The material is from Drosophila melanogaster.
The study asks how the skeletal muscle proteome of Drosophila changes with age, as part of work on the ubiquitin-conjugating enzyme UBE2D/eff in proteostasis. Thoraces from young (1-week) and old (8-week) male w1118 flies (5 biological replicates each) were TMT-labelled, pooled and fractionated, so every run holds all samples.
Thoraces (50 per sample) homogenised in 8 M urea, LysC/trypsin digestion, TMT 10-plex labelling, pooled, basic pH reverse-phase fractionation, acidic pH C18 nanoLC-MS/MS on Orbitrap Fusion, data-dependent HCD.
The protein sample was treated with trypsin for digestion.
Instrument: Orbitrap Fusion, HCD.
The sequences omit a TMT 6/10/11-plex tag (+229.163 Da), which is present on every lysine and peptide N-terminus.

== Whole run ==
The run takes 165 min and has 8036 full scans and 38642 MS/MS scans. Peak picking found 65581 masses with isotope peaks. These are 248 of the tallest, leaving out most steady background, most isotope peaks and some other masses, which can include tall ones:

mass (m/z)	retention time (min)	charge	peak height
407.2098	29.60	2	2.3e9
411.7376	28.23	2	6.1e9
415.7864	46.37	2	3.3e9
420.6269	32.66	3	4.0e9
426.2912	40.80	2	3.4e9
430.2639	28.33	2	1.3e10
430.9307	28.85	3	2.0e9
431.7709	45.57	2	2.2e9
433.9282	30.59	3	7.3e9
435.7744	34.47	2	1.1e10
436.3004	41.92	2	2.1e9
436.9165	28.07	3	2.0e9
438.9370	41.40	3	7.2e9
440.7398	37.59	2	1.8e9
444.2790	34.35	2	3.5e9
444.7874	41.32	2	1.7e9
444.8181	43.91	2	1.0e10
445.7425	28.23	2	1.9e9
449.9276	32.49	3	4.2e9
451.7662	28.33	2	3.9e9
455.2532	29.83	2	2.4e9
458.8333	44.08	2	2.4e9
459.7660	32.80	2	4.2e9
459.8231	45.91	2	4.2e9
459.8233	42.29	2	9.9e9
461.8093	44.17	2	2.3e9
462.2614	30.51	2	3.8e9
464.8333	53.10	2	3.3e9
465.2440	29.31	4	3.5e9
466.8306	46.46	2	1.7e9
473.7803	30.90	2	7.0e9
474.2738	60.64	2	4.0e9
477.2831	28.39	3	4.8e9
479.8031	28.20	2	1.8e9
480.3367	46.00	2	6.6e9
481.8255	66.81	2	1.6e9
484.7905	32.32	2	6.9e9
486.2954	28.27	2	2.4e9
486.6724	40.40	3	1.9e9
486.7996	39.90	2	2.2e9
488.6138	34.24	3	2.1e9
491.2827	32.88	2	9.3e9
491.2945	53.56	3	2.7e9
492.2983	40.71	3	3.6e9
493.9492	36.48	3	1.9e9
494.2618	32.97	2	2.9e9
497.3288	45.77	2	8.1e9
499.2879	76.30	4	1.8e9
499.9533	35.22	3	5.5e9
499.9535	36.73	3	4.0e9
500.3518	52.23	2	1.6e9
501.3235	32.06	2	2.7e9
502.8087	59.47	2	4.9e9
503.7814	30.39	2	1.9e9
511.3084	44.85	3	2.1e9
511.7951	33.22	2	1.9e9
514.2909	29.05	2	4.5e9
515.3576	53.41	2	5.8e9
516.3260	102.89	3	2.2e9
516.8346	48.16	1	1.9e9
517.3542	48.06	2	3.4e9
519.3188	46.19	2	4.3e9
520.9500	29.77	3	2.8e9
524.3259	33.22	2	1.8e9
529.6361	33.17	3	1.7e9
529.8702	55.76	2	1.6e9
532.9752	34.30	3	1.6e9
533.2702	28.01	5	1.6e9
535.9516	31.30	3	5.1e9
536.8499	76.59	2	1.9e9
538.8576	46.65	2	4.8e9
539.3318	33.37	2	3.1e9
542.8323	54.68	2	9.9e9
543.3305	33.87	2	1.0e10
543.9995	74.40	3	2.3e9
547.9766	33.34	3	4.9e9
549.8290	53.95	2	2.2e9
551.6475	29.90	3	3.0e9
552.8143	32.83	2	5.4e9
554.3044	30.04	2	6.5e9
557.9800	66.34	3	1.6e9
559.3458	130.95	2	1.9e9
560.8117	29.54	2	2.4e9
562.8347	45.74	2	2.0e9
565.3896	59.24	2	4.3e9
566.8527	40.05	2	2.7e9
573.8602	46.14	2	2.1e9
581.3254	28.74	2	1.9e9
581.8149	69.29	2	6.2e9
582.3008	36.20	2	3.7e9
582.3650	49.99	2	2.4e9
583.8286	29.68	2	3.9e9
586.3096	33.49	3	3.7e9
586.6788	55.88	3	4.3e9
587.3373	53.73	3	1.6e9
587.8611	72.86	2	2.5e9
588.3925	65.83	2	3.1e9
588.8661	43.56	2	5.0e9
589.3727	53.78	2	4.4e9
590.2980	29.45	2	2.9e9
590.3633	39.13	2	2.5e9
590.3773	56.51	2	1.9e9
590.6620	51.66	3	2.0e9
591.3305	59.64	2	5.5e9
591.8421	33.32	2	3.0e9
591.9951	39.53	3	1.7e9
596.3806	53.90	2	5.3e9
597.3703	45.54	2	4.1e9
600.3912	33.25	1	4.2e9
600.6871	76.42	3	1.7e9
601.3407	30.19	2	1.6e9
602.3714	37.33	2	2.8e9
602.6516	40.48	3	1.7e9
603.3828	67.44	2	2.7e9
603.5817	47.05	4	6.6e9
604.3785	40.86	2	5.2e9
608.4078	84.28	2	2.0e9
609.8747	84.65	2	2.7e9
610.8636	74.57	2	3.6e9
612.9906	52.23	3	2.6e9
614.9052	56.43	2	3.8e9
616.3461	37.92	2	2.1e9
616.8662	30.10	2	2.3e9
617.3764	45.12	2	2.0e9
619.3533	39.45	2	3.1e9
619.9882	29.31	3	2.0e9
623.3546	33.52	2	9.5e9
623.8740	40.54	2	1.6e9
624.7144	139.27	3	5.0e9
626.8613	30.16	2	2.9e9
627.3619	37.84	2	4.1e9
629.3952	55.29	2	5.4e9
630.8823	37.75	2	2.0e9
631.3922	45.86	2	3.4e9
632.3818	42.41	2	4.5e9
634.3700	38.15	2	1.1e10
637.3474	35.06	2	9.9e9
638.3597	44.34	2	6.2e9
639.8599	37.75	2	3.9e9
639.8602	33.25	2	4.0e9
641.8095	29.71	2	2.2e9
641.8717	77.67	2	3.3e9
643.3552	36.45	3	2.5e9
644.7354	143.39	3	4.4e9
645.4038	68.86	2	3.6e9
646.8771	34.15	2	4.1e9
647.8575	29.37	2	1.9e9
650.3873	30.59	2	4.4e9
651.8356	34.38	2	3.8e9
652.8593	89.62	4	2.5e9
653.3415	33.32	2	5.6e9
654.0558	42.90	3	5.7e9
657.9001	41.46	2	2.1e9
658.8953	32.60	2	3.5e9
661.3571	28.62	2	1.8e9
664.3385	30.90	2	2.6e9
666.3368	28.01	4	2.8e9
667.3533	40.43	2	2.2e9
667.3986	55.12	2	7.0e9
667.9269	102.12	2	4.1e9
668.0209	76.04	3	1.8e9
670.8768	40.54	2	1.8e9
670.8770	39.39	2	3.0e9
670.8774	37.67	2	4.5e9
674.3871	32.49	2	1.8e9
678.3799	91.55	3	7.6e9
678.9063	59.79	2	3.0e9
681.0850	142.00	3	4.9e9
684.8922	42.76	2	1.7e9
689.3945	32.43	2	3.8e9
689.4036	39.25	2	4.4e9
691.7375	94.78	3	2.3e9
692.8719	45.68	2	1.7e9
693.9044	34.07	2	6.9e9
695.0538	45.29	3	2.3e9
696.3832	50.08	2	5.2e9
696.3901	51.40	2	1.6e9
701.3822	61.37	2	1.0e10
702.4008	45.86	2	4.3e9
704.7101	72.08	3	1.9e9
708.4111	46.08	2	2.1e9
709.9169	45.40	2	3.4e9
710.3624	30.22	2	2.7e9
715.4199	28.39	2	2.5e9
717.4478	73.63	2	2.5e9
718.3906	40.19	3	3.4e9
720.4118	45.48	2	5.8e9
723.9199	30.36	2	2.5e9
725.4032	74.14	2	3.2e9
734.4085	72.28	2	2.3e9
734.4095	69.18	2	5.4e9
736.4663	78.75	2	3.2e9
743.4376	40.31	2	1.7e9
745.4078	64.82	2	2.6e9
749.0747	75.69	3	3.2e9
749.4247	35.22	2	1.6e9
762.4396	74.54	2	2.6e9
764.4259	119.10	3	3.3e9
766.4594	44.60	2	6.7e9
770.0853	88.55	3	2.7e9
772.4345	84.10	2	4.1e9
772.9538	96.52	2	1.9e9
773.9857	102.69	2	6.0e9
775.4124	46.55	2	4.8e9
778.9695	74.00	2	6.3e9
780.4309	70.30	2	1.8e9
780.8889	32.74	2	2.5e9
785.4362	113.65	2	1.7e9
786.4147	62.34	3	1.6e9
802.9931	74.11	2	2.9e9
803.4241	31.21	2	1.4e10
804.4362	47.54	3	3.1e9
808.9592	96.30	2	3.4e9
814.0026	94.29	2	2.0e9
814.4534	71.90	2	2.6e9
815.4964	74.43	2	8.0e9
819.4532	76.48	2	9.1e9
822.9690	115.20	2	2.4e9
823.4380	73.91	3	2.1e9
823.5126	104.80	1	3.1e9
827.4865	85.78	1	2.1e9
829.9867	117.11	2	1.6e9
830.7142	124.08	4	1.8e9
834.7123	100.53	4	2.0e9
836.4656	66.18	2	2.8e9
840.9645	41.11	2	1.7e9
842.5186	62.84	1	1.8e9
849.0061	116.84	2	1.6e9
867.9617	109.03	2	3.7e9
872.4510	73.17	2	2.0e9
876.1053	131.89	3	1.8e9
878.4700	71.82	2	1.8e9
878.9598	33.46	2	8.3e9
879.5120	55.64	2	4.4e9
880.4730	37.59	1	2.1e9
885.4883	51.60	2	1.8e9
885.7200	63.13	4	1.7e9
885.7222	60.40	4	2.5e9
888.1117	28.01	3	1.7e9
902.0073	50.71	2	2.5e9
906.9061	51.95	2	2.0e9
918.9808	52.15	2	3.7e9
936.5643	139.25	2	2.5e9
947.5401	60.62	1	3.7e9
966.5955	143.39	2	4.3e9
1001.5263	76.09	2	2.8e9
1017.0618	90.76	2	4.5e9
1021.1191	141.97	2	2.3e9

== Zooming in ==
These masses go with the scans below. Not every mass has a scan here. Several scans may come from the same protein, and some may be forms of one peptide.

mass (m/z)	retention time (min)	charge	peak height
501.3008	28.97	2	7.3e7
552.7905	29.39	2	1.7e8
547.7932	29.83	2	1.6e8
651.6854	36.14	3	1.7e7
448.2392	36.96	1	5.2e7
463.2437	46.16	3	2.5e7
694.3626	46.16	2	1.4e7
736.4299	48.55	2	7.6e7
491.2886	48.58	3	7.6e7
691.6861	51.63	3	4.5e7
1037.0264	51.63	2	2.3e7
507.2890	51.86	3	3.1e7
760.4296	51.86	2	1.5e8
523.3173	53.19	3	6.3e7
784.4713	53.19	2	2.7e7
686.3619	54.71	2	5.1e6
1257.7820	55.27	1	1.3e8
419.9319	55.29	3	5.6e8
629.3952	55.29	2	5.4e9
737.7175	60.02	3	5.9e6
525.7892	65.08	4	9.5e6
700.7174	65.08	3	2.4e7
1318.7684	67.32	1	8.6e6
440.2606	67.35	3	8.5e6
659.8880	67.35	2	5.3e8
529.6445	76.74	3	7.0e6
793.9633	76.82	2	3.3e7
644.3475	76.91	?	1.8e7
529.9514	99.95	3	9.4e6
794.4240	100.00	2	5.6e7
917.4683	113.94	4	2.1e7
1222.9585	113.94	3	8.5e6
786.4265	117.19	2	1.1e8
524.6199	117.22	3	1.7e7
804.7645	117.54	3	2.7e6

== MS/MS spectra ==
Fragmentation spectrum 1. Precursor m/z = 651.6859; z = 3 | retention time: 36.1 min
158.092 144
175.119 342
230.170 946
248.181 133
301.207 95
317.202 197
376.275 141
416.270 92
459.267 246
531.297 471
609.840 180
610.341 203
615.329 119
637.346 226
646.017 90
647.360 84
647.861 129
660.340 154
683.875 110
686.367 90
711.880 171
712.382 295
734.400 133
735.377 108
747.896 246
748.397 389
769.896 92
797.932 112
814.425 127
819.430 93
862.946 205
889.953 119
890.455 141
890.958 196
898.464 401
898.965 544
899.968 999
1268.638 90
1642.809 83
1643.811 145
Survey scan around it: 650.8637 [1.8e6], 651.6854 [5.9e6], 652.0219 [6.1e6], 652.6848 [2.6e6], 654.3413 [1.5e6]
Ion assignments:
whole tag: 230.170
b3: 531.297
b9++ M+1: 748.397
y1: 175.119
y10++ M+1: 712.382
y4: 459.267
b9++: 747.896
b7++ M+1: 610.341
b1: 317.202
b7++: 609.840
y10++: 711.880
b4: 660.340
y1-NH3: 158.092
y9++ M+1: 647.861
y6: 735.377
b2: 416.270
precursor-NH3+++: 646.017
y9++: 647.360
Candidates, best first: {"SVDESNKFEVQGR": "99%"}
From: Protein mesh (mesh, Q0KHY3)

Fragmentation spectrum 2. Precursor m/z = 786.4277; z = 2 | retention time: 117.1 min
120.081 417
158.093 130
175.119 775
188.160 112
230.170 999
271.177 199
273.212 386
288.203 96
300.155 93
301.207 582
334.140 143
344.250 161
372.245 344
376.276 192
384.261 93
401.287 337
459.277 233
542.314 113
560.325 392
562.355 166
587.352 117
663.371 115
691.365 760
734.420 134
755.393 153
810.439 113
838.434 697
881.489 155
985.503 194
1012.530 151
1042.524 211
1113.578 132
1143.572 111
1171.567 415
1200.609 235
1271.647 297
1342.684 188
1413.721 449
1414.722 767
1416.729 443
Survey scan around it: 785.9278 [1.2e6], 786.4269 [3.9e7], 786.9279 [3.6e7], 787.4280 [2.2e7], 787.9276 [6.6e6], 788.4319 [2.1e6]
Ion assignments:
whole tag: 230.170
y1: 175.119
b5: 691.365
b6: 838.434
b1: 301.207
imm(F): 120.081
b9: 1171.567
b4: 560.325
a1: 273.212
b2: 372.245
y3: 401.287
y11: 1271.647
y10: 1200.609
b3: 459.277
b8: 1042.524
y2-NH3: 271.177
b7: 985.503
a2: 344.250
y7: 881.489
y8: 1012.530
int FGE: 334.140
y6: 734.420
y9: 1113.578
y1-NH3: 158.093
y5: 587.352
a5: 663.371
b4-H2O: 542.314
a6: 810.439
a9: 1143.572
y2: 288.203
y3-NH3: 384.261
int GEL: 300.155
Candidates, best first: {"AASTMFFGELLR": "99%"}
From: NADH dehydrogenase (ubiquinone) 23 kDa subunit (ND-23, Q9VF27)

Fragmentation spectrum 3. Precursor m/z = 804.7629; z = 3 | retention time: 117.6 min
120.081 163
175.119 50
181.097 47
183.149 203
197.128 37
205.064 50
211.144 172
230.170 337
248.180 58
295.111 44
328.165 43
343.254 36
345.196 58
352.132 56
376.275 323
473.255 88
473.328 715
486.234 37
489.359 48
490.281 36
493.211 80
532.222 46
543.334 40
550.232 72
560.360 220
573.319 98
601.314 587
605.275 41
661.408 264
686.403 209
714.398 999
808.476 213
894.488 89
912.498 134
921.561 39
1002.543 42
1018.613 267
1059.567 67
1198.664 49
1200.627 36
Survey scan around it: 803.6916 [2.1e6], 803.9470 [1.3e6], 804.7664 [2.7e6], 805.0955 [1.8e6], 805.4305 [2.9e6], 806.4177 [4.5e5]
Ion assignments:
b4: 714.398
y2: 473.328
b3: 601.314
whole tag: 230.170
y1: 376.275
y7: 1018.613
y4: 661.408
y3: 560.360
y5: 808.476
a4: 686.403
int IP-CO: 183.149
int IP: 211.144
imm(F): 120.081
b6: 912.498
a3: 573.319
b6-H2O: 894.488
b2: 473.255
int PTFM[+15.9949]: 493.211
int PTFM[+15.9949]G: 550.232
b7: 1059.567
b1: 345.196
int FM[+15.9949]G: 352.132
int M[+15.9949]G: 205.064
int FM[+15.9949]: 295.111
y3-NH3: 543.334
y6: 921.561
Candidates, best first: {"DQQIPTFM[+15.9949]GMPLFTSPK": "50%", "DQQIPTFMGM[+15.9949]PLFTSPK": "50%"}
Localization is not certain.
From: Acyl-coenzyme A diphosphatase FITM2 (Fitm2, Q9VRJ2)

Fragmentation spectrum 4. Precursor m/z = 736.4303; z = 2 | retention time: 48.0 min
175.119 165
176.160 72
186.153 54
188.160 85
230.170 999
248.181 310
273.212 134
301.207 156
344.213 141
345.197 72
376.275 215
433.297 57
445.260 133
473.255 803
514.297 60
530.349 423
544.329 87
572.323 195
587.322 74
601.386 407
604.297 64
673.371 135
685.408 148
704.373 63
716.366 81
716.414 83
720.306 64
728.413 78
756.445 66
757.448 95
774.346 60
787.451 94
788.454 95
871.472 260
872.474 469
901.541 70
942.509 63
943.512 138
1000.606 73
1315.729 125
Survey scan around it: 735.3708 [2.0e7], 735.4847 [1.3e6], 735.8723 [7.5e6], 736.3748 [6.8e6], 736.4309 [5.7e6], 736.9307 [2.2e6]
Ion assignments:
whole tag: 230.170
b3: 473.255
y3: 530.349
y4: 601.386
b7: 871.472
y1: 376.275
b4: 572.323
b1: 301.207
b5: 685.408
a1: 273.212
a3: 445.260
y6 M+1: 788.454
y6: 787.451
a4: 544.329
y5: 716.414
b6: 756.445
b8: 942.509
y2: 433.297
Candidates, best first: {"AGDVLADAPGK": "99%"}
From: RH63159p (CG2082-RB, F2FBA4)

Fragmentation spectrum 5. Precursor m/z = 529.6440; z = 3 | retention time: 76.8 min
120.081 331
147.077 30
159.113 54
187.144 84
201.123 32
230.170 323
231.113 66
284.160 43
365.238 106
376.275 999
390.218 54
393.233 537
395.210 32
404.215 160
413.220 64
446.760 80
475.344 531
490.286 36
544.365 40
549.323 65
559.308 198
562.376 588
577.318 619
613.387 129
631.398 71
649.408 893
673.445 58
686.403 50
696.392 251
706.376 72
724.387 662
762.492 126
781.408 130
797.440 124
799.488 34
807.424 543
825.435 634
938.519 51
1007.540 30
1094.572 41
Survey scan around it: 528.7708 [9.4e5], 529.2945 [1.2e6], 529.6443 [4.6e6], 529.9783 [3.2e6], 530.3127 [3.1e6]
Ion assignments:
y1: 376.275
y4: 649.408
b4: 724.387
b5: 825.435
b3: 577.318
y3: 562.376
b5-H2O: 807.424
b1: 393.233
y2: 475.344
imm(F): 120.081
whole tag: 230.170
a4: 696.392
b3-H2O: 559.308
y5: 762.492
a5: 797.440
a1: 365.238
b4-H2O: 706.376
y4-H2O: 631.398
y8++: 549.323
b6: 938.519
b8-H2O: 1094.572
y3-H2O: 544.365
b2: 490.286
int LS: 201.123
b7-H2O: 1007.540
Candidates, best first: {"YPSFTLSSVK": "99%"}
From: Nicalin (CG4972, Q8MZ34)

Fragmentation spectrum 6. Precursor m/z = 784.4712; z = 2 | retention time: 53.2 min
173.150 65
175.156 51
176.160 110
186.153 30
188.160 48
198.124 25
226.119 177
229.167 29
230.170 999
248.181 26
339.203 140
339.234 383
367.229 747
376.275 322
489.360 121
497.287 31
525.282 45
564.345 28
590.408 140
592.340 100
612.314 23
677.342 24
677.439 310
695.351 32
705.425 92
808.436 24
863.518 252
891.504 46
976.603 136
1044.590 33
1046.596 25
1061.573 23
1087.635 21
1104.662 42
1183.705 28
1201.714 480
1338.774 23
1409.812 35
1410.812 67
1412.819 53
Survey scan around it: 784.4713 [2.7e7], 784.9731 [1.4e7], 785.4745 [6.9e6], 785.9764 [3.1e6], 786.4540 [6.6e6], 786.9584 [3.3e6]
Ion assignments:
whole tag: 230.170
b1: 367.229
y8: 1201.714
a1: 339.234
y1: 376.275
y4: 677.439
y5: 863.518
int PQ: 226.119
int PQL: 339.203
y3: 590.408
y6: 976.603
y2: 489.360
b3: 592.340
b4: 705.425
b5: 891.504
int PQLW: 525.282
y7: 1104.662
y8-H2O: 1183.705
a3: 564.345
int PQ-CO: 198.124
int PQLWS: 612.314
b7-H2O: 1061.573
y7-NH3: 1087.635
Candidates, best first: {"HPQLWSTIK": "99%"}
From: Adenosine deaminase (Adgf-D, Q9VFS1)

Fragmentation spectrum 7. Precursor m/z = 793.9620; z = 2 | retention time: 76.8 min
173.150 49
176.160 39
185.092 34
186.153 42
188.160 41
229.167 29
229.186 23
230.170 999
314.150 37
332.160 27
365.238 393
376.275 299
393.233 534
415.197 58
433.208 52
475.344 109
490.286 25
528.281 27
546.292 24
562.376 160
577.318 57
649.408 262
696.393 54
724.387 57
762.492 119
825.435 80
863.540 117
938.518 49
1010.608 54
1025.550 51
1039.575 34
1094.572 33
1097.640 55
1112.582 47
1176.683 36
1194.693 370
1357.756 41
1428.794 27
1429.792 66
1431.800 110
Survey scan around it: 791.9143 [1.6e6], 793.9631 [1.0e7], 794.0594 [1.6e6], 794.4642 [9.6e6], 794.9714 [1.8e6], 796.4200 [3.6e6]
The same neutral mass as scan 5, at another charge and at about the same time. The peaks in common include that scan's b4, b5, b6, y1, y2, y3, y4 and y5.
Ion assignments:
whole tag: 230.170
b1: 393.233
a1: 365.238
y9: 1194.693
y1: 376.275
y4: 649.408
y3: 562.376
y5: 762.492
y6: 863.540
y2: 475.344
b5: 825.435
b4: 724.387
b3: 577.318
y8: 1097.640
y7: 1010.608
a4: 696.393
int PSFT: 433.208
b7: 1025.550
b6: 938.518
b8: 1112.582
int PSF-H2O: 314.150
y9-H2O: 1176.683
int PS: 185.092
b8-H2O: 1094.572
int PSF: 332.160
b2: 490.286
int PSFTL: 546.292
Candidates, best first: {"YPSFTLSSVK": "99%"}
From: Nicalin (CG4972, Q8MZ34)

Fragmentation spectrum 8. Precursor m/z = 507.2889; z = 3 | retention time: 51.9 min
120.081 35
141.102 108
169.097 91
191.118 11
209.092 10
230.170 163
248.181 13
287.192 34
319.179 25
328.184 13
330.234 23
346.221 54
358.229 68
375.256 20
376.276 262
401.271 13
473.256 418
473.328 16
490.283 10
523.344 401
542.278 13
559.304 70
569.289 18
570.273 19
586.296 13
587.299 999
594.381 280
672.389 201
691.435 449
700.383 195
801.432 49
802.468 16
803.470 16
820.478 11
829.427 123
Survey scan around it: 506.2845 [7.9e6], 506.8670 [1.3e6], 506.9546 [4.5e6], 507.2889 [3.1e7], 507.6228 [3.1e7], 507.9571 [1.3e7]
Ion assignments:
b4: 587.299
y4: 691.435
b3: 473.256
y2: 523.344
y3: 594.381
y1: 376.276
a5: 672.389
b5: 700.383
whole tag: 230.170
b6: 829.427
int PA-CO: 141.102
int PA: 169.097
a4: 559.304
b2: 358.229
y4++: 346.221
a6: 801.432
imm(F): 120.081
b1: 287.192
a2: 330.234
b4-NH3: 570.273
b4-H2O: 569.289
y5-H2O M+1: 803.470
y5-H2O: 802.468
y5: 820.478
Candidates, best first: {"GADNIEPAFK": "99%"}
From: RE37995p (mIF2, Q8MS23)

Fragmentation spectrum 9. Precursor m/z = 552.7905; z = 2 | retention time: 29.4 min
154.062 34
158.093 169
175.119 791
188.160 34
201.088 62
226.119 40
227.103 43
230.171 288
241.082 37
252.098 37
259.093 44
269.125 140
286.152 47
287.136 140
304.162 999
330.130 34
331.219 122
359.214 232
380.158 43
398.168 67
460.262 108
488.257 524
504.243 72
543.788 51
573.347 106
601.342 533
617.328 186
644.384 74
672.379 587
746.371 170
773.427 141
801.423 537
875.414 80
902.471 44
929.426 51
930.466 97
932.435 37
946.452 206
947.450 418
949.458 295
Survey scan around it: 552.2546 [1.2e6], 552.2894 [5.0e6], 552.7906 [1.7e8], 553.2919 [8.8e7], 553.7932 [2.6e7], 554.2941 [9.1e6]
Ion assignments:
y2: 304.162
y1: 175.119
b5: 801.423
b3: 601.342
b2: 488.257
whole tag: 230.171
b1: 359.214
y5: 617.328
y6: 746.371
y1-NH3: 158.093
a5: 773.427
y2-NH3: 287.136
a1: 331.219
a2: 460.262
a3: 573.347
b6: 930.466
y4: 504.243
int EA: 201.088
precursor-H2O++: 543.788
y2-H2O: 286.152
a6: 902.471
int EAE: 330.130
Candidates, best first: {"EELEAER": "40%", "EELAEER": "15%"}
These differ by one swap of neighbours.
From: Trichohyalin (CG11005, Q8IPP9), if the peptide is right

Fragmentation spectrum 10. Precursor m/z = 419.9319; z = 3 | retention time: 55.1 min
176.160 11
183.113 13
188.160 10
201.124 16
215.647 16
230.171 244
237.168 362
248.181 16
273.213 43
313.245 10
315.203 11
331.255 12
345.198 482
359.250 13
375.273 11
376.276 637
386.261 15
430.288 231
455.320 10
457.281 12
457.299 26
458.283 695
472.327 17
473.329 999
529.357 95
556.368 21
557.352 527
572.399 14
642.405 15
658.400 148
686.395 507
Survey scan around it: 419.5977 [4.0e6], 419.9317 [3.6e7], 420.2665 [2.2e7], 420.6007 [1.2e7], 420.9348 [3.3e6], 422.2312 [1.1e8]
Ion assignments:
y2: 473.329
b2: 458.283
y1: 376.276
b3: 557.352
b4: 686.395
b1: 345.198
y2++: 237.168
whole tag: 230.171
a2: 430.288
a4: 658.400
a3: 529.357
y6++: 457.299
y3: 572.399
y1-NH3: 359.250
y2-H2O: 455.320
Candidates, best first: {"DIVEVPK": "99%"}
From: NADH dehydrogenase (ubiquinone) 23 kDa subunit (ND-23, Q9VF27)

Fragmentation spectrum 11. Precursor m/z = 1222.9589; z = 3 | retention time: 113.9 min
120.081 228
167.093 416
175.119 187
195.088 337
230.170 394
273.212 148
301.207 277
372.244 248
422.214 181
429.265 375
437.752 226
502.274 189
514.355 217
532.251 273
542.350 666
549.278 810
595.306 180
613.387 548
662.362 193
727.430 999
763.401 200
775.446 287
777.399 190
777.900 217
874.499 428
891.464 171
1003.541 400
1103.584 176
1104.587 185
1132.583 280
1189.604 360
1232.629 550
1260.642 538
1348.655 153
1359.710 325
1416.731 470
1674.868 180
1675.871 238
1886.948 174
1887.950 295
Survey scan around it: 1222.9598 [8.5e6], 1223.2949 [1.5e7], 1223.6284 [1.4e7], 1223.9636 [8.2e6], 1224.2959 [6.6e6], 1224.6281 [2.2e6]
Ion assignments:
b6: 727.430
y4: 549.278
b4: 542.350
y10: 1232.629
b5: 613.387
b11: 1260.642
b13: 1416.731
b7: 874.499
int GH-CO: 167.093
b8: 1003.541
whole tag: 230.170
b3: 429.265
b10: 1189.604
int GH: 195.088
b12: 1359.710
y16 M+1: 1887.950
y6: 775.446
b9: 1132.583
b1: 301.207
y4-NH3: 532.251
b2: 372.244
y14 M+1: 1675.871
imm(F): 120.081
a4: 514.355
b14++ M+1: 777.900
y5: 662.362
b14++: 777.399
y1: 175.119
a9: 1104.587
int GHIN: 422.214
y14: 1674.868
y9: 1103.584
y16: 1886.948
a1: 273.212
Candidates, best first: {"AAGLANFEEGAVGHINPDLTLDEQAELLPYNR": "99%"}
From: PDGF- and VEGF-receptor related, isoform J (Pvr, E1JHB7)

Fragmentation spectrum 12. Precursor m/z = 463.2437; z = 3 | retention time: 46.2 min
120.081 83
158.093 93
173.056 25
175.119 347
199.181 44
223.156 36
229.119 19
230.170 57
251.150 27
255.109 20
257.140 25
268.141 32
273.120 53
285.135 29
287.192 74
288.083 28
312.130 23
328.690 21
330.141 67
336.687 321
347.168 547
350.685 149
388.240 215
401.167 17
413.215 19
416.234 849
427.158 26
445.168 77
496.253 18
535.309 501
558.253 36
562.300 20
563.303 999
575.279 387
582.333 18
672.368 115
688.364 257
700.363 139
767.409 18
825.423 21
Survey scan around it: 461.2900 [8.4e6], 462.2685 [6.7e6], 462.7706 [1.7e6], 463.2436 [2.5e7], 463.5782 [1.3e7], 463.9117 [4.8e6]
Ion assignments:
b3: 563.303
b2: 416.234
y3: 347.168
a3: 535.309
y5: 575.279
y1: 175.119
y6: 688.364
a2: 388.240
b4++: 350.685
b4: 700.363
a4: 672.368
y1-NH3: 158.093
imm(F): 120.081
y4-NH3: 445.168
b1: 287.192
y3-NH3: 330.141
whole tag: 230.170
y2-NH3: 273.120
y5-NH3: 558.253
int HL-CO: 223.156
int FH: 285.135
int DGD: 288.083
int HL: 251.150
int FH-CO: 257.140
int DG: 173.056
y7: 825.423
int LD: 229.119
y7++: 413.215
int LDGD: 401.167
Candidates, best first: {"GEFHLLDGDR": "99%"}
From: Phosphoacetylglucosamine mutase (nst, Q9VTZ4)

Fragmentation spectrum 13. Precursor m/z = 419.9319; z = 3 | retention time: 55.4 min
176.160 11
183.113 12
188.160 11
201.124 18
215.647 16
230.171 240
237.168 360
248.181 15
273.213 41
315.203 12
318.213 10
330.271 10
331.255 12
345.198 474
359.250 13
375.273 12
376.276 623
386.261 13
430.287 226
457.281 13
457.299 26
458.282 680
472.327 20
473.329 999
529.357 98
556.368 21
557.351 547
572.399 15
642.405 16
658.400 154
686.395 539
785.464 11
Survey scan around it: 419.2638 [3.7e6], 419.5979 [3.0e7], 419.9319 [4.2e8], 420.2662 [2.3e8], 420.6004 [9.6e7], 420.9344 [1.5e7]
Same precursor as scan 10 and at about the same time. Shared peaks include that scan's b2, b3, b4, y1, y2, y2++, y3 and y6++.
Ion assignments:
y2: 473.329
b2: 458.282
y1: 376.276
b3: 557.351
b4: 686.395
b1: 345.198
y2++: 237.168
whole tag: 230.171
a2: 430.287
a4: 658.400
a3: 529.357
y6++: 457.299
y3: 572.399
y1-NH3: 359.250
b5: 785.464
Candidates, best first: {"DIVEVPK": "99%"}
From: NADH dehydrogenase (ubiquinone) 23 kDa subunit (ND-23, Q9VF27)

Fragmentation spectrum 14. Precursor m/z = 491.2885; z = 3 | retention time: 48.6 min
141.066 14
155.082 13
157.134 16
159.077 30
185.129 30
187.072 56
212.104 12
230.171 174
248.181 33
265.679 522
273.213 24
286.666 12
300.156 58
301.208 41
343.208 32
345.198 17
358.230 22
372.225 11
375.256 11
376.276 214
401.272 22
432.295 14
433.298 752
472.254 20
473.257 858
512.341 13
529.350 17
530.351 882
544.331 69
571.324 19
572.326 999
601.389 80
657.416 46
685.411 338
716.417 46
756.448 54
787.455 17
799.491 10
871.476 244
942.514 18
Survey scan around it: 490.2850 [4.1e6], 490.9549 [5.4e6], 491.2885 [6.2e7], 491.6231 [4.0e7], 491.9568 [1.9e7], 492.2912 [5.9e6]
The same neutral mass as scan 4, at another charge. Recurring here: that scan's b7, b8, y1, y2, y3, y4, y5 and y6.
Ion assignments:
b4: 572.326
y3: 530.351
b3: 473.257
y2: 433.298
y3++: 265.679
b5: 685.411
b7: 871.476
y1: 376.276
whole tag: 230.171
y4: 601.389
a4: 544.331
int LAD: 300.156
int AD: 187.072
b6: 756.448
a5: 657.416
y5: 716.417
b1: 301.208
int AD-CO: 159.077
int LA: 185.129
a1: 273.213
b2: 358.230
b8: 942.514
y6: 787.455
int LA-CO: 157.134
int PG: 155.082
y3-H2O: 512.341
Candidates, best first: {"AGDVLADAPGK": "99%"}
From: RH63159p (CG2082-RB, F2FBA4)

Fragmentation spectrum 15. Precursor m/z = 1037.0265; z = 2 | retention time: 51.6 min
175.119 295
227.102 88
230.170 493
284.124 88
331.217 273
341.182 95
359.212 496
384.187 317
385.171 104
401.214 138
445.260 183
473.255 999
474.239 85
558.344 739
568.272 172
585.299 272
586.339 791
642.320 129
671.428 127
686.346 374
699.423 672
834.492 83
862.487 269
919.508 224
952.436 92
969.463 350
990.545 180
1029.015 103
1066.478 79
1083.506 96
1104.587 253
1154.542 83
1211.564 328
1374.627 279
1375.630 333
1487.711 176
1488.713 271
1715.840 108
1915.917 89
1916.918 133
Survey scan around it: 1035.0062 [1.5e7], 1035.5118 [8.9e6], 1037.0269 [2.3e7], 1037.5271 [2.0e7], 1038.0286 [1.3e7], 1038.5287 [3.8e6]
Ion assignments:
b2: 473.255
b3: 586.339
a3: 558.344
b4: 699.423
b1: 359.212
whole tag: 230.170
y6: 686.346
y9: 969.463
y13 M+1: 1375.630
y12: 1211.564
y3-NH3: 384.187
y1: 175.119
y13: 1374.627
a1: 331.217
y5: 585.299
y14 M+1: 1488.713
b5: 862.487
b8: 1104.587
b6: 919.508
a2: 445.260
b7: 990.545
y14: 1487.711
y5-NH3: 568.272
y3: 401.214
a4: 671.428
int PGET: 385.171
y10: 1083.506
y9-NH3: 952.436
int PGE: 284.124
int PE: 227.102
a5: 834.492
y11: 1154.542
y10-NH3: 1066.478
Candidates, best first: {"ENILYGANPGETPSPER": "99%"}
From: LD18126p (EG:171D11.2, Q8SWW9)

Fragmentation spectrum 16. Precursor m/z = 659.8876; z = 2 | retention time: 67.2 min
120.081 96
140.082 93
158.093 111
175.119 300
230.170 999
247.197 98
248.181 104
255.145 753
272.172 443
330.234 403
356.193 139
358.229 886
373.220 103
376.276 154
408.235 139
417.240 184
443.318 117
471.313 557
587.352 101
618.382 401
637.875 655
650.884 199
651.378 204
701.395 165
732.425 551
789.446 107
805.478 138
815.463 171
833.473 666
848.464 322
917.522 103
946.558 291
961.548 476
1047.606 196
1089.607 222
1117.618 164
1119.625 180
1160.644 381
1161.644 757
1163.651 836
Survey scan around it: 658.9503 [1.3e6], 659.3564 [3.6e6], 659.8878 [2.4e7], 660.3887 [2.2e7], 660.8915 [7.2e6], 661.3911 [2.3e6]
Ion assignments:
whole tag: 230.170
b1: 358.229
y2-NH3: 255.145
b5: 833.473
b2: 471.313
b4: 732.425
y8: 961.548
y2: 272.172
a1: 330.234
b3: 618.382
y7: 848.464
y1: 175.119
b6: 946.558
precursor-NH3++: 651.378
precursor-H2O++: 650.884
b7: 1047.606
b5-H2O: 815.463
y6: 701.395
y3-NH3: 356.193
a5: 805.478
a2: 443.318
y1-NH3: 158.093
y3: 373.220
y5: 587.352
imm(F): 120.081
Candidates, best first: {"QLFNTLTPR": "99%"}
From: GH20621p (Jhbp13, Q9VK12)

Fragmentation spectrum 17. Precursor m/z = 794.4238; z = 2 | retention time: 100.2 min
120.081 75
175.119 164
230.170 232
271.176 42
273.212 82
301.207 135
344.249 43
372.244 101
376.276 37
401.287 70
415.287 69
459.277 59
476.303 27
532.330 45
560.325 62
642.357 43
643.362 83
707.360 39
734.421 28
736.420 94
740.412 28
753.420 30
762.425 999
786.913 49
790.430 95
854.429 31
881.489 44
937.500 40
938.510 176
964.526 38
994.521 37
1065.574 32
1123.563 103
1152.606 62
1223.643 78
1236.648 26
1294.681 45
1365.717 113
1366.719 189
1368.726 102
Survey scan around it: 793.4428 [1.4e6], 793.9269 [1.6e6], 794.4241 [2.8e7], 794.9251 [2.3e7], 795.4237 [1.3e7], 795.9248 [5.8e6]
Against scan 2, this peptide measures about 15.99 Da heavier. The peaks in common include scan 2's b1, b2, b3, b4, y1, y3, y6 and y7. Shifted by that mass: that scan's b5 to 707.360, b6 to 854.429.
Ion assignments:
precursor-CH4SO++: 762.425
whole tag: 230.170
y1: 175.119
b1: 301.207
b9-CH4SO: 1123.563
b2: 372.244
b6-CH4SO: 790.430
b5-CH4SO: 643.362
a1: 273.212
y11-CH4SO: 1223.643
imm(F): 120.081
y3: 401.287
b4: 560.325
y10-CH4SO: 1152.606
b3: 459.277
a4: 532.330
y7: 881.489
a2: 344.249
y2-NH3: 271.176
b7-CH4SO: 937.500
b5: 707.360
y8-CH4SO: 964.526
b8-CH4SO: 994.521
y9-CH4SO: 1065.574
b6: 854.429
y6: 734.421
b10-CH4SO: 1236.648
Candidates, best first: {"AASTM[+15.9949]FFGELLR": "99%"}
From: NADH dehydrogenase (ubiquinone) 23 kDa subunit (ND-23, Q9VF27)

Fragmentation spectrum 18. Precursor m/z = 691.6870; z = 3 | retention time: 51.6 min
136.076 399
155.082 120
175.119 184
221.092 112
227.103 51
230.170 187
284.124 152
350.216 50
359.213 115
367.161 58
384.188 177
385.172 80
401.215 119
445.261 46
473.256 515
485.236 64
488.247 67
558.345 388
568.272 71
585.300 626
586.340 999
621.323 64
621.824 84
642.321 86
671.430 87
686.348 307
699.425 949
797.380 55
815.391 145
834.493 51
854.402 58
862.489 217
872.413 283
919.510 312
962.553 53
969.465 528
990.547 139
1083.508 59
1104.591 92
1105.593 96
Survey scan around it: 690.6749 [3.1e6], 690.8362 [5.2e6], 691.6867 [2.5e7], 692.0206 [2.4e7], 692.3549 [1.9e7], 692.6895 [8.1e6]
The same neutral mass as scan 15, at another charge and at about the same time. Recurring here: scan 15's b7, b8, y1, y3, y5, y6, y9 and y10.
Ion assignments:
b3: 586.340
b4: 699.425
y5: 585.300
y9: 969.465
b2: 473.256
imm(Y): 136.076
a3: 558.345
b6: 919.510
y6: 686.348
y8: 872.413
b5: 862.489
whole tag: 230.170
y1: 175.119
y3-NH3: 384.188
int PGE: 284.124
y7: 815.391
b7: 990.547
int PG: 155.082
y3: 401.215
b1: 359.213
int YG: 221.092
b8 M+1: 1105.593
b8: 1104.591
a4: 671.430
int PGET: 385.172
y5-NH3: 568.272
y4: 488.247
y9++: 485.236
y10: 1083.508
y8-H2O: 854.402
y7-H2O: 797.380
a7: 962.553
int PE: 227.103
a5: 834.493
a2: 445.261
Candidates, best first: {"ENILYGANPGETPSPER": "99%"}
From: LD18126p (EG:171D11.2, Q8SWW9)

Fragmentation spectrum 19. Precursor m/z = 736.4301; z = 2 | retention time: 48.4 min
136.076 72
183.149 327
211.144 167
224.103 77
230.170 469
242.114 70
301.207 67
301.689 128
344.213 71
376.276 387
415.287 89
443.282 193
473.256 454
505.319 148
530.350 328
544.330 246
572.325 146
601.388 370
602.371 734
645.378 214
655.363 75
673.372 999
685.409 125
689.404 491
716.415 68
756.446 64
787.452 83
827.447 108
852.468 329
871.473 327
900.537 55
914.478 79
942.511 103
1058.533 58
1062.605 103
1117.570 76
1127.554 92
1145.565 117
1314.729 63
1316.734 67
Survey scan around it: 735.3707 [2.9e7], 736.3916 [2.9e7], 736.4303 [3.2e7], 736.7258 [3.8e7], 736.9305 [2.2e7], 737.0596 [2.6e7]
The same precursor as scan 4 and at about the same time. Shared peaks include that scan's b6, b7, b8, y1, y3, y4, y5 and y6.
Ion assignments:
whole tag: 230.170
b3: 473.256
y1: 376.276
y4: 601.388
y3: 530.350
b7: 871.473
a4: 544.330
b4: 572.325
b5: 685.409
b8: 942.511
y2-H2O: 415.287
y6: 787.452
y5: 716.415
b1: 301.207
b6: 756.446
y7: 900.537
Candidates, best first: {"AGDVLADAPGK": "99%"}
From: RH63159p (CG2082-RB, F2FBA4)

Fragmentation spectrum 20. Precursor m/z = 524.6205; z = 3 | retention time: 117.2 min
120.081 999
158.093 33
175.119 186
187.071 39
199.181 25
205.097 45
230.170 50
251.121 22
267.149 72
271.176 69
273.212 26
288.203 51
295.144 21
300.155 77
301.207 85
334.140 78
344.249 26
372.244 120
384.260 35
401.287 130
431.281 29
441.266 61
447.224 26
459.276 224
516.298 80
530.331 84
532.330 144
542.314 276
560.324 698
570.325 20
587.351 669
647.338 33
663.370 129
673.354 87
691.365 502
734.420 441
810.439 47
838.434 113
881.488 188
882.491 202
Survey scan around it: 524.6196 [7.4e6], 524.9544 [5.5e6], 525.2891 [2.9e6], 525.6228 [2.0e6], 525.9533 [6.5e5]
Same neutral mass as scan 2, in a different charge state and at about the same time. The peaks in common include scan 2's b5, b6, y1, y2, y3, y5, y6 and y7.
Ion assignments:
imm(F): 120.081
b4: 560.324
y5: 587.351
b5: 691.365
y6: 734.420
b4-H2O: 542.314
b3: 459.276
y7 M+1: 882.491
y7: 881.488
y1: 175.119
a4: 532.330
y3: 401.287
a5: 663.370
b2: 372.244
b6: 838.434
b5-H2O: 673.354
b1: 301.207
y4: 530.331
int FGE: 334.140
int GEL: 300.155
int FF-CO: 267.149
y2-NH3: 271.176
b3-H2O: 441.266
y2: 288.203
whole tag: 230.170
a6: 810.439
int FG: 205.097
int GE: 187.071
y3-NH3: 384.260
y1-NH3: 158.093
a3: 431.281
int FGEL: 447.224
a1: 273.212
a2: 344.249
int FF: 295.144
y5-NH3: 570.325
Candidates, best first: {"AASTMFFGELLR": "99%"}
From: NADH dehydrogenase (ubiquinone) 23 kDa subunit (ND-23, Q9VF27)

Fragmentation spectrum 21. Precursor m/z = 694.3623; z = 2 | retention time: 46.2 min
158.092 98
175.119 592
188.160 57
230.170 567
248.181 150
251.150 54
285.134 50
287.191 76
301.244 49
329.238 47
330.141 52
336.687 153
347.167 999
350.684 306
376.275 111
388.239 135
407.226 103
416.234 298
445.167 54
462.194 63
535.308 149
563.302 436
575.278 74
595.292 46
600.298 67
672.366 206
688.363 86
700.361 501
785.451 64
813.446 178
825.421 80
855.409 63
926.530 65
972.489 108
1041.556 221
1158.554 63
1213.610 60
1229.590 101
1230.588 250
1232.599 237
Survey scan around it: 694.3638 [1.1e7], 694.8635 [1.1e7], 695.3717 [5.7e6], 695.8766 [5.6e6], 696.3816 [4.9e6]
The same neutral mass as scan 12, in a different charge state and at about the same time. Shared peaks include that scan's b2, b3, b4, y1, y3, y5, y6 and y7.
Ion assignments:
y3: 347.167
y1: 175.119
whole tag: 230.170
b4: 700.361
b3: 563.302
b2: 416.234
b7: 1041.556
a4: 672.366
b5: 813.446
a3: 535.308
a2: 388.239
y8: 972.489
b5++: 407.226
y1-NH3: 158.092
y6: 688.363
y7: 825.421
b1: 287.191
y5: 575.278
b6: 926.530
a5: 785.451
y4: 462.194
b9: 1213.610
y4-NH3: 445.167
int HL: 251.150
y3-NH3: 330.141
int FH: 285.134
Candidates, best first: {"GEFHLLDGDR": "99%"}
From: Phosphoacetylglucosamine mutase (nst, Q9VTZ4)

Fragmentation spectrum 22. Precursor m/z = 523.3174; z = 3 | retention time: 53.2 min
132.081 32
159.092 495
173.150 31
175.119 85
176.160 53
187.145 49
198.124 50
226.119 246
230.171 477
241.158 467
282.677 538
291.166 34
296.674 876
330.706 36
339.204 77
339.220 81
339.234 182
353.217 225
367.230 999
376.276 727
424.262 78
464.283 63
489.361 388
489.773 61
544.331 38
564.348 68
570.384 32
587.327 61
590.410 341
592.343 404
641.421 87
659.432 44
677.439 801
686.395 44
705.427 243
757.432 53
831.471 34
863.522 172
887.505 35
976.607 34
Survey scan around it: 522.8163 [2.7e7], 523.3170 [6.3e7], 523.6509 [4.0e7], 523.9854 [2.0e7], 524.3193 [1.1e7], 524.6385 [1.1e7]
The same neutral mass as scan 6, in a different charge state and at about the same time. Shared peaks include that scan's b3, b4, y1, y2, y3, y4, y5 and y6.
Ion assignments:
b1: 367.230
b3++: 296.674
y4: 677.439
y1: 376.276
imm(W): 159.092
whole tag: 230.171
b3: 592.343
y2: 489.361
y3: 590.410
int PQ: 226.119
b4: 705.427
b4++: 353.217
a1: 339.234
y5: 863.522
int PQL: 339.204
a3: 564.348
b2: 464.283
b6++: 489.773
int PQ-CO: 198.124
y4-H2O: 659.432
y6: 976.607
Candidates, best first: {"HPQLWSTIK": "99%"}
From: Adenosine deaminase (Adgf-D, Q9VFS1)

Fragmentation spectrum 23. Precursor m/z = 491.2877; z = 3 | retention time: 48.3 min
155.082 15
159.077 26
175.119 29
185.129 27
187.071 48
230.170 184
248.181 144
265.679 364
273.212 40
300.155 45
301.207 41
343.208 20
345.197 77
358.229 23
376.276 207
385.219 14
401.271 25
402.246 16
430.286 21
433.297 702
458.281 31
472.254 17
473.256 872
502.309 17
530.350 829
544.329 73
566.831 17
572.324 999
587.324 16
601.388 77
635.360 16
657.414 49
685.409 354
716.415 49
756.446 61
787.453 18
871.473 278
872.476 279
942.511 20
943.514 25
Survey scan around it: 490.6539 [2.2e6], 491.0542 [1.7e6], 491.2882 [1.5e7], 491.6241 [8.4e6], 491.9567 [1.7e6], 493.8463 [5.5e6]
The same precursor as scan 14 and at about the same time. Recurring here: that scan's b8, y1, y2, y3, y3++, y4, y5 and y6.
Ion assignments:
b4: 572.324
b3: 473.256
y3: 530.350
y2: 433.297
y3++: 265.679
b5: 685.409
b7 M+1: 872.476
b7: 871.473
y1: 376.276
whole tag: 230.170
y4: 601.388
a4: 544.329
b6: 756.446
y5: 716.415
a5: 657.414
int AD: 187.071
int LAD: 300.155
b1: 301.207
a1: 273.212
int LA: 185.129
int AD-CO: 159.077
b2: 358.229
b8: 942.511
y6: 787.453
int PG: 155.082
Candidates, best first: {"AGDVLADAPGK": "99%"}
From: RH63159p (CG2082-RB, F2FBA4)

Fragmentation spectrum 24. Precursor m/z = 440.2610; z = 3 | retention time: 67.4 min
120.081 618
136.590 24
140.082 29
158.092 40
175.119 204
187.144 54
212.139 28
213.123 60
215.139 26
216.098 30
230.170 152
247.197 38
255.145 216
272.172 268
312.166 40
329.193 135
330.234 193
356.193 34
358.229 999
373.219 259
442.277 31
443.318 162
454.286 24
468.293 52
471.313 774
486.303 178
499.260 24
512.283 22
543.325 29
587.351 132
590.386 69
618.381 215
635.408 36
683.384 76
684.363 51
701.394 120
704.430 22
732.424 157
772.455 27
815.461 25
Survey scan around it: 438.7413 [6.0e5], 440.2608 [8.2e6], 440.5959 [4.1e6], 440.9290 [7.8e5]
Same neutral mass as scan 16, in a different charge state and at about the same time. Shared peaks include scan 16's b2, b3, b4, y1, y2, y3, y5 and y6.
Ion assignments:
b1: 358.229
b2: 471.313
imm(F): 120.081
y2: 272.172
y3: 373.219
y2-NH3: 255.145
b3: 618.381
y1: 175.119
a1: 330.234
y4: 486.303
a2: 443.318
b4: 732.424
whole tag: 230.170
y5: 587.351
y6: 701.394
y6-H2O: 683.384
a3: 590.386
int TL-CO: 187.144
y4-H2O: 468.293
y6-NH3: 684.363
y1-NH3: 158.092
y3-NH3: 356.193
int NT: 216.098
int TL: 215.139
b5-H2O: 815.461
y2++: 136.590
b2-NH3: 454.286
a4: 704.430
Candidates, best first: {"QLFNTLTPR": "99%"}
From: GH20621p (Jhbp13, Q9VK12)

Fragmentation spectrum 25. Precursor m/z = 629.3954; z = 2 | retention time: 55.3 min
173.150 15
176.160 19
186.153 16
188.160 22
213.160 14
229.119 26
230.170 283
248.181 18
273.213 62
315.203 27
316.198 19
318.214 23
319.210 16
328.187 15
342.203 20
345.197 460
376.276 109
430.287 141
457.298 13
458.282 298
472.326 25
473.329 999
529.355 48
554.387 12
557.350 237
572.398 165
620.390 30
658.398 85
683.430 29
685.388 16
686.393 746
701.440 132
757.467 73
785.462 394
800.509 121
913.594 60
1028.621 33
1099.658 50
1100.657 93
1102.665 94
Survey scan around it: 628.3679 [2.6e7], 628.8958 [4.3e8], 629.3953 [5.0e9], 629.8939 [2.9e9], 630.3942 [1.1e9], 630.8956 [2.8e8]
Same neutral mass as scan 10, at another charge and at about the same time. The peaks in common include that scan's b1, b2, b3, b4, y1, y2, y3 and y6++.
Ion assignments:
y2: 473.329
b4: 686.393
b1: 345.197
b5: 785.462
b2: 458.282
whole tag: 230.170
b3: 557.350
y3: 572.398
a2: 430.287
y4: 701.440
y5: 800.509
y1: 376.276
a4: 658.398
a5: 757.467
y6: 913.594
a3: 529.355
precursor-H2O++: 620.390
y4-H2O: 683.430
int VE: 229.119
int IVE: 342.203
int VEV: 328.187
int IV: 213.160
y6++: 457.298
y3-H2O: 554.387
Candidates, best first: {"DIVEVPK": "99%"}
From: NADH dehydrogenase (ubiquinone) 23 kDa subunit (ND-23, Q9VF27)

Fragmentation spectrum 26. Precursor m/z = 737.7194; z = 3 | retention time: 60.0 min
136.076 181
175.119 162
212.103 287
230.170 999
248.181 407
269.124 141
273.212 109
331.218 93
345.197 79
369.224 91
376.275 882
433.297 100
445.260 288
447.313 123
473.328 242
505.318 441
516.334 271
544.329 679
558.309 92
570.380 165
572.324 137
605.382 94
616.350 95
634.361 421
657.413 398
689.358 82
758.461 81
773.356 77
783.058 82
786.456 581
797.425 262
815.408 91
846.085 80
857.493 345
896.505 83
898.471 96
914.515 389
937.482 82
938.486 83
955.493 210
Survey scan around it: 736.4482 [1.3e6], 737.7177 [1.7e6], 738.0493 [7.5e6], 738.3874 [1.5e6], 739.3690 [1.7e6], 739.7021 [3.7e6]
Ion assignments:
whole tag: 230.170
y1: 376.275
b3: 544.329
b5: 786.456
y2: 505.318
y3: 634.361
b4: 657.413
b7: 914.515
b6: 857.493
b2: 445.260
int PN: 212.103
a3: 516.334
y4: 797.425
y6: 955.493
imm(Y): 136.076
int GPN: 269.124
y5: 898.471
y3-H2O: 616.350
b1: 331.218
b7-H2O: 896.505
y6-H2O M+1: 938.486
y6-H2O: 937.482
a5: 758.461
Candidates, best first: {"TNVIEAGPNMGTYEEK": "99%"}
From: Receptor mediated endocytosis 8, isoform A (Rme-8, A1Z7S0)

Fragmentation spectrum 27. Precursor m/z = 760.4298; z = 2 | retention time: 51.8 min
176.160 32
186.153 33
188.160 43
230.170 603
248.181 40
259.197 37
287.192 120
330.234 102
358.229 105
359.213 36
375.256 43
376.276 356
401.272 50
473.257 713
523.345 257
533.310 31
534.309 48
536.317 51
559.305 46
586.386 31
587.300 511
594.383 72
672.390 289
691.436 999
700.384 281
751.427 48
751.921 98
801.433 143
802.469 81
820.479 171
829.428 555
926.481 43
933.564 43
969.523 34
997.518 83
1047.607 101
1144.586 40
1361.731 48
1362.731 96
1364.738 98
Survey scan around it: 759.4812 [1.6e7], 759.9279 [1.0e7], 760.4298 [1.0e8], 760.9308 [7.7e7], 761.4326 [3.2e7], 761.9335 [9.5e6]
The same neutral mass as scan 8, at another charge and at about the same time. Recurring here: that scan's b4, b5, b6, y1, y2, y3, y4 and y5.
Ion assignments:
y4: 691.436
b3: 473.257
whole tag: 230.170
b6: 829.428
b4: 587.300
y1: 376.276
a5: 672.390
b5: 700.384
y2: 523.345
y5: 820.479
a6: 801.433
b1: 287.192
b2: 358.229
a2: 330.234
y7: 1047.607
precursor-NH3++: 751.921
b8: 997.518
y5-H2O: 802.469
y3: 594.383
precursor-H2O++: 751.427
a4: 559.305
b7: 926.481
y6: 933.564
b9: 1144.586
a1: 259.197
a8: 969.523
Candidates, best first: {"GADNIEPAFK": "99%"}
From: RE37995p (mIF2, Q8MS23)

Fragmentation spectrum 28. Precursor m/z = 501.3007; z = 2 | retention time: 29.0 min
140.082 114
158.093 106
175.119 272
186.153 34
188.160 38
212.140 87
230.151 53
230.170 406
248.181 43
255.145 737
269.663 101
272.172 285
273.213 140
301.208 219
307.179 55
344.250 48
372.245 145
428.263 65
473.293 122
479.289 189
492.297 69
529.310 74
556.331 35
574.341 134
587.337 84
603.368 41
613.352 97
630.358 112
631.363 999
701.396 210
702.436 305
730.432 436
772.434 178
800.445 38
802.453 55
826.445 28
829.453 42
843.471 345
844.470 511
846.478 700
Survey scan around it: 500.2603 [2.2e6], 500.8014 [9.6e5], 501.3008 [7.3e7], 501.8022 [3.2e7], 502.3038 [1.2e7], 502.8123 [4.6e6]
Ion assignments:
b5: 631.363
y2-NH3: 255.145
b6: 730.432
whole tag: 230.170
a6: 702.436
y2: 272.172
y1: 175.119
b1: 301.208
y7: 701.396
b2: 372.245
a1: 273.213
b4: 574.341
b3: 473.293
y6: 630.358
y1-NH3: 158.093
b5-H2O: 613.352
y5: 529.310
precursor-H2O++: 492.297
y4: 428.263
a2: 344.250
a5: 603.368
b4-H2O: 556.331
Candidates, best first: {"AATTGVPR": "99%"}
From: Acyl-coenzyme A diphosphatase FITM2 (Fitm2, Q9VRJ2)

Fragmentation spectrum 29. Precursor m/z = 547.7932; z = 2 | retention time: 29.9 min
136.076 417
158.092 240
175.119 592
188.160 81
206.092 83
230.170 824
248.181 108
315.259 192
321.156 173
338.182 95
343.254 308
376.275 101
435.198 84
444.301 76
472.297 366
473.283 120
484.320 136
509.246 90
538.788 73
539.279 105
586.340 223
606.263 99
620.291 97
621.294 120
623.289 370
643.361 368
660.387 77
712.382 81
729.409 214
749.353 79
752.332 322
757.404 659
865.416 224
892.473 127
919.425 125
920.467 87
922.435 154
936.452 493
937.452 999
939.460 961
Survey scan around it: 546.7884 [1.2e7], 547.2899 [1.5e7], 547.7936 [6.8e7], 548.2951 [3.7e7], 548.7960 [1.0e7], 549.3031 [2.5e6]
Ion assignments:
whole tag: 230.170
b5: 757.404
y1: 175.119
imm(Y): 136.076
y5: 623.289
b4: 643.361
b2: 472.297
y6: 752.332
b1: 343.254
y1-NH3: 158.092
b3: 586.340
a5: 729.409
a1: 315.259
y2-NH3: 321.156
a6: 892.473
precursor-NH3++: 539.279
y5-NH3: 606.263
y2: 338.182
y4: 509.246
b6: 920.467
y3-NH3: 435.198
a2: 444.301
precursor-H2O++: 538.788
Candidates, best first: {"LENGNYR": "99%"}
From: Phosphoacetylglucosamine mutase (nst, Q9VTZ4)

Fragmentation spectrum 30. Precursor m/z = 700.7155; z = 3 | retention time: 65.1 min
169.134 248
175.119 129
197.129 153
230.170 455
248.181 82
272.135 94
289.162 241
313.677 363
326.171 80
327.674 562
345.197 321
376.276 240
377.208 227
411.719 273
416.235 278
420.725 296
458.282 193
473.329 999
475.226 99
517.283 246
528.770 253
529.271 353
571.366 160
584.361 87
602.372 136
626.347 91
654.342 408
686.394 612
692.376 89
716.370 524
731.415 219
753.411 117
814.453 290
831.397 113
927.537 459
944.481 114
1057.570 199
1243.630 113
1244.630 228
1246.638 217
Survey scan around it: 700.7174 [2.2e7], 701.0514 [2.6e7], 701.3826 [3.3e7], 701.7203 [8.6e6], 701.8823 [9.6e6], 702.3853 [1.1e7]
Ion assignments:
y2: 473.329
b4++: 327.674
y6: 927.537
whole tag: 230.170
b4: 654.342
b6++: 420.725
b2: 416.235
b6-H2O++: 411.719
b8-H2O++: 528.770
int VP-CO: 169.134
b3: 517.283
y1: 376.276
b5++: 377.208
y4: 731.415
int VP: 197.129
y3: 602.372
b5: 753.411
a4: 626.347
y3-H2O: 584.361
int PVE: 326.171
Candidates, best first: {"ADTHVSFSVPVEEPK": "99%"}
From: Isoform B of Trehalose transporter 1 (Tret1, A1Z8N1-2)
Probable second peptide in the scan: DLLDQIGEGGR (2+), giving y1 175.119, y3 289.162, b2 458.282, y5 475.226, b3 571.366, b4 686.394, y7 716.370, b5 814.453, y8 831.397, y9 944.481, y10 1057.570

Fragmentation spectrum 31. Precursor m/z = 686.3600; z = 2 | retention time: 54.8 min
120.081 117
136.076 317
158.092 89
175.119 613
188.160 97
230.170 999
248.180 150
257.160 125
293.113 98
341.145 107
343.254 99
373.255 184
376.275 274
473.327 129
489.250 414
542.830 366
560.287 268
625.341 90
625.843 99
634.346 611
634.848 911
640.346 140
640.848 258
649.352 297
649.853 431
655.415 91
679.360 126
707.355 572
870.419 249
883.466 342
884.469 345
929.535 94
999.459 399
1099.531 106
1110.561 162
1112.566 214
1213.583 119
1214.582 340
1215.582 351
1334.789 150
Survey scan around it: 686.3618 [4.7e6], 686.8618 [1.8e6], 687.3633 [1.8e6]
Ion assignments:
whole tag: 230.170
y1: 175.119
b5: 707.355
b3: 489.250
b7: 999.459
y7 M+1: 884.469
y7: 883.466
imm(Y): 136.076
b4: 560.287
b6: 870.419
y3: 373.255
a5: 679.360
y2-NH3: 257.160
imm(F): 120.081
y1-NH3: 158.092
Candidates, best first: {"GSDAFYEVVR": "99%"}
From: MIP04163p (Mitf, C3KGP2)

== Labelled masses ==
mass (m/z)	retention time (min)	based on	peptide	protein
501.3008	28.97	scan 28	AATTGVPR	Fitm2
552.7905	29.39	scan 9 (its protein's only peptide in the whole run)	EELEAER (only a guess)	Trichohyalin (Q8IPP9), if the peptide is right (rests on one peptide)
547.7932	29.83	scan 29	LENGNYR	nst
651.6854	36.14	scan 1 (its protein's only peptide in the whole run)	SVDESNKFEVQGR	mesh (rests on one peptide)
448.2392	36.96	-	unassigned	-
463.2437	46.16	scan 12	GEFHLLDGDR	nst
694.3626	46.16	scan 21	GEFHLLDGDR	nst
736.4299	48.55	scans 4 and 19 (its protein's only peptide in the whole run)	AGDVLADAPGK	RH63159p (F2FBA4) (rests on one peptide)
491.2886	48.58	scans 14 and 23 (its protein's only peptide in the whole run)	AGDVLADAPGK	RH63159p (F2FBA4) (rests on one peptide)
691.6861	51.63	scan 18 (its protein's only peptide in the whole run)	ENILYGANPGETPSPER	EG:171D11.2 (rests on one peptide)
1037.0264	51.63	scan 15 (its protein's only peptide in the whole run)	ENILYGANPGETPSPER	EG:171D11.2 (rests on one peptide)
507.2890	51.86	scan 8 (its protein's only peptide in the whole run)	GADNIEPAFK	mIF2 (rests on one peptide)
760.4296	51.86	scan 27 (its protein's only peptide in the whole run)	GADNIEPAFK	mIF2 (rests on one peptide)
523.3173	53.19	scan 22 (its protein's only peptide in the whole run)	HPQLWSTIK	Adgf-D (rests on one peptide)
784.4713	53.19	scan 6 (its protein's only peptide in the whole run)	HPQLWSTIK	Adgf-D (rests on one peptide)
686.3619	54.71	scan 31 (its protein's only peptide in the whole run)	GSDAFYEVVR	Mitf (rests on one peptide)
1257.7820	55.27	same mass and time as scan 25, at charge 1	DIVEVPK	ND-23
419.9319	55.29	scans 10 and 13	DIVEVPK	ND-23
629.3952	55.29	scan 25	DIVEVPK	ND-23
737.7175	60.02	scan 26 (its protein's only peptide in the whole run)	TNVIEAGPNMGTYEEK	Rme-8 (rests on one peptide)
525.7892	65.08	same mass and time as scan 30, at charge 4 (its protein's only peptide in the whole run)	ADTHVSFSVPVEEPK	Tret1 (rests on one peptide)
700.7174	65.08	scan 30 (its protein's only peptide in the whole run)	ADTHVSFSVPVEEPK	Tret1 (rests on one peptide)
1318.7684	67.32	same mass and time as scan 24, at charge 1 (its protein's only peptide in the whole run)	QLFNTLTPR	Jhbp13 (rests on one peptide)
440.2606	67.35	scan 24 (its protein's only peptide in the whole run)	QLFNTLTPR	Jhbp13 (rests on one peptide)
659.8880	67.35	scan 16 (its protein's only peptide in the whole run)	QLFNTLTPR	Jhbp13 (rests on one peptide)
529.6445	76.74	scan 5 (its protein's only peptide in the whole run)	YPSFTLSSVK	Nicalin (Q8MZ34) (rests on one peptide)
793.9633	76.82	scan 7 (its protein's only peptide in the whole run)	YPSFTLSSVK	Nicalin (Q8MZ34) (rests on one peptide)
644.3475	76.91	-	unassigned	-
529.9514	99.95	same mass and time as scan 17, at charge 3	AASTM[+15.9949]FFGELLR	ND-23
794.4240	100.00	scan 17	AASTM[+15.9949]FFGELLR	ND-23
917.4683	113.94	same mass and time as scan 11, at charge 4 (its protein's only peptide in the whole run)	AAGLANFEEGAVGHINPDLTLDEQAELLPYNR	Pvr (rests on one peptide)
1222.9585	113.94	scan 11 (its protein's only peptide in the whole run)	AAGLANFEEGAVGHINPDLTLDEQAELLPYNR	Pvr (rests on one peptide)
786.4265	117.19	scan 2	AASTMFFGELLR	ND-23
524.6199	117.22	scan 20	AASTMFFGELLR	ND-23
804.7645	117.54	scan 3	DQQIPTFM[+15.9949]GMPLFTSPK (site uncertain)	Fitm2

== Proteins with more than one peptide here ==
- Scans 2, 10, 13, 17, 20 and 25: 2 peptides of NADH dehydrogenase (ubiquinone) 23 kDa subunit (ND-23, Q9VF27). These scans cover residues 35-41 and 62-73 of its 217 residues.
- Scans 3 and 28: 2 peptides of Acyl-coenzyme A diphosphatase FITM2 (Fitm2, Q9VRJ2). These scans cover residues 372-396 of its 423 residues.
- Scans 12, 21 and 29: 2 peptides of Phosphoacetylglucosamine mutase (nst, Q9VTZ4). These scans cover residues 203-209 and 298-307 of its 549 residues.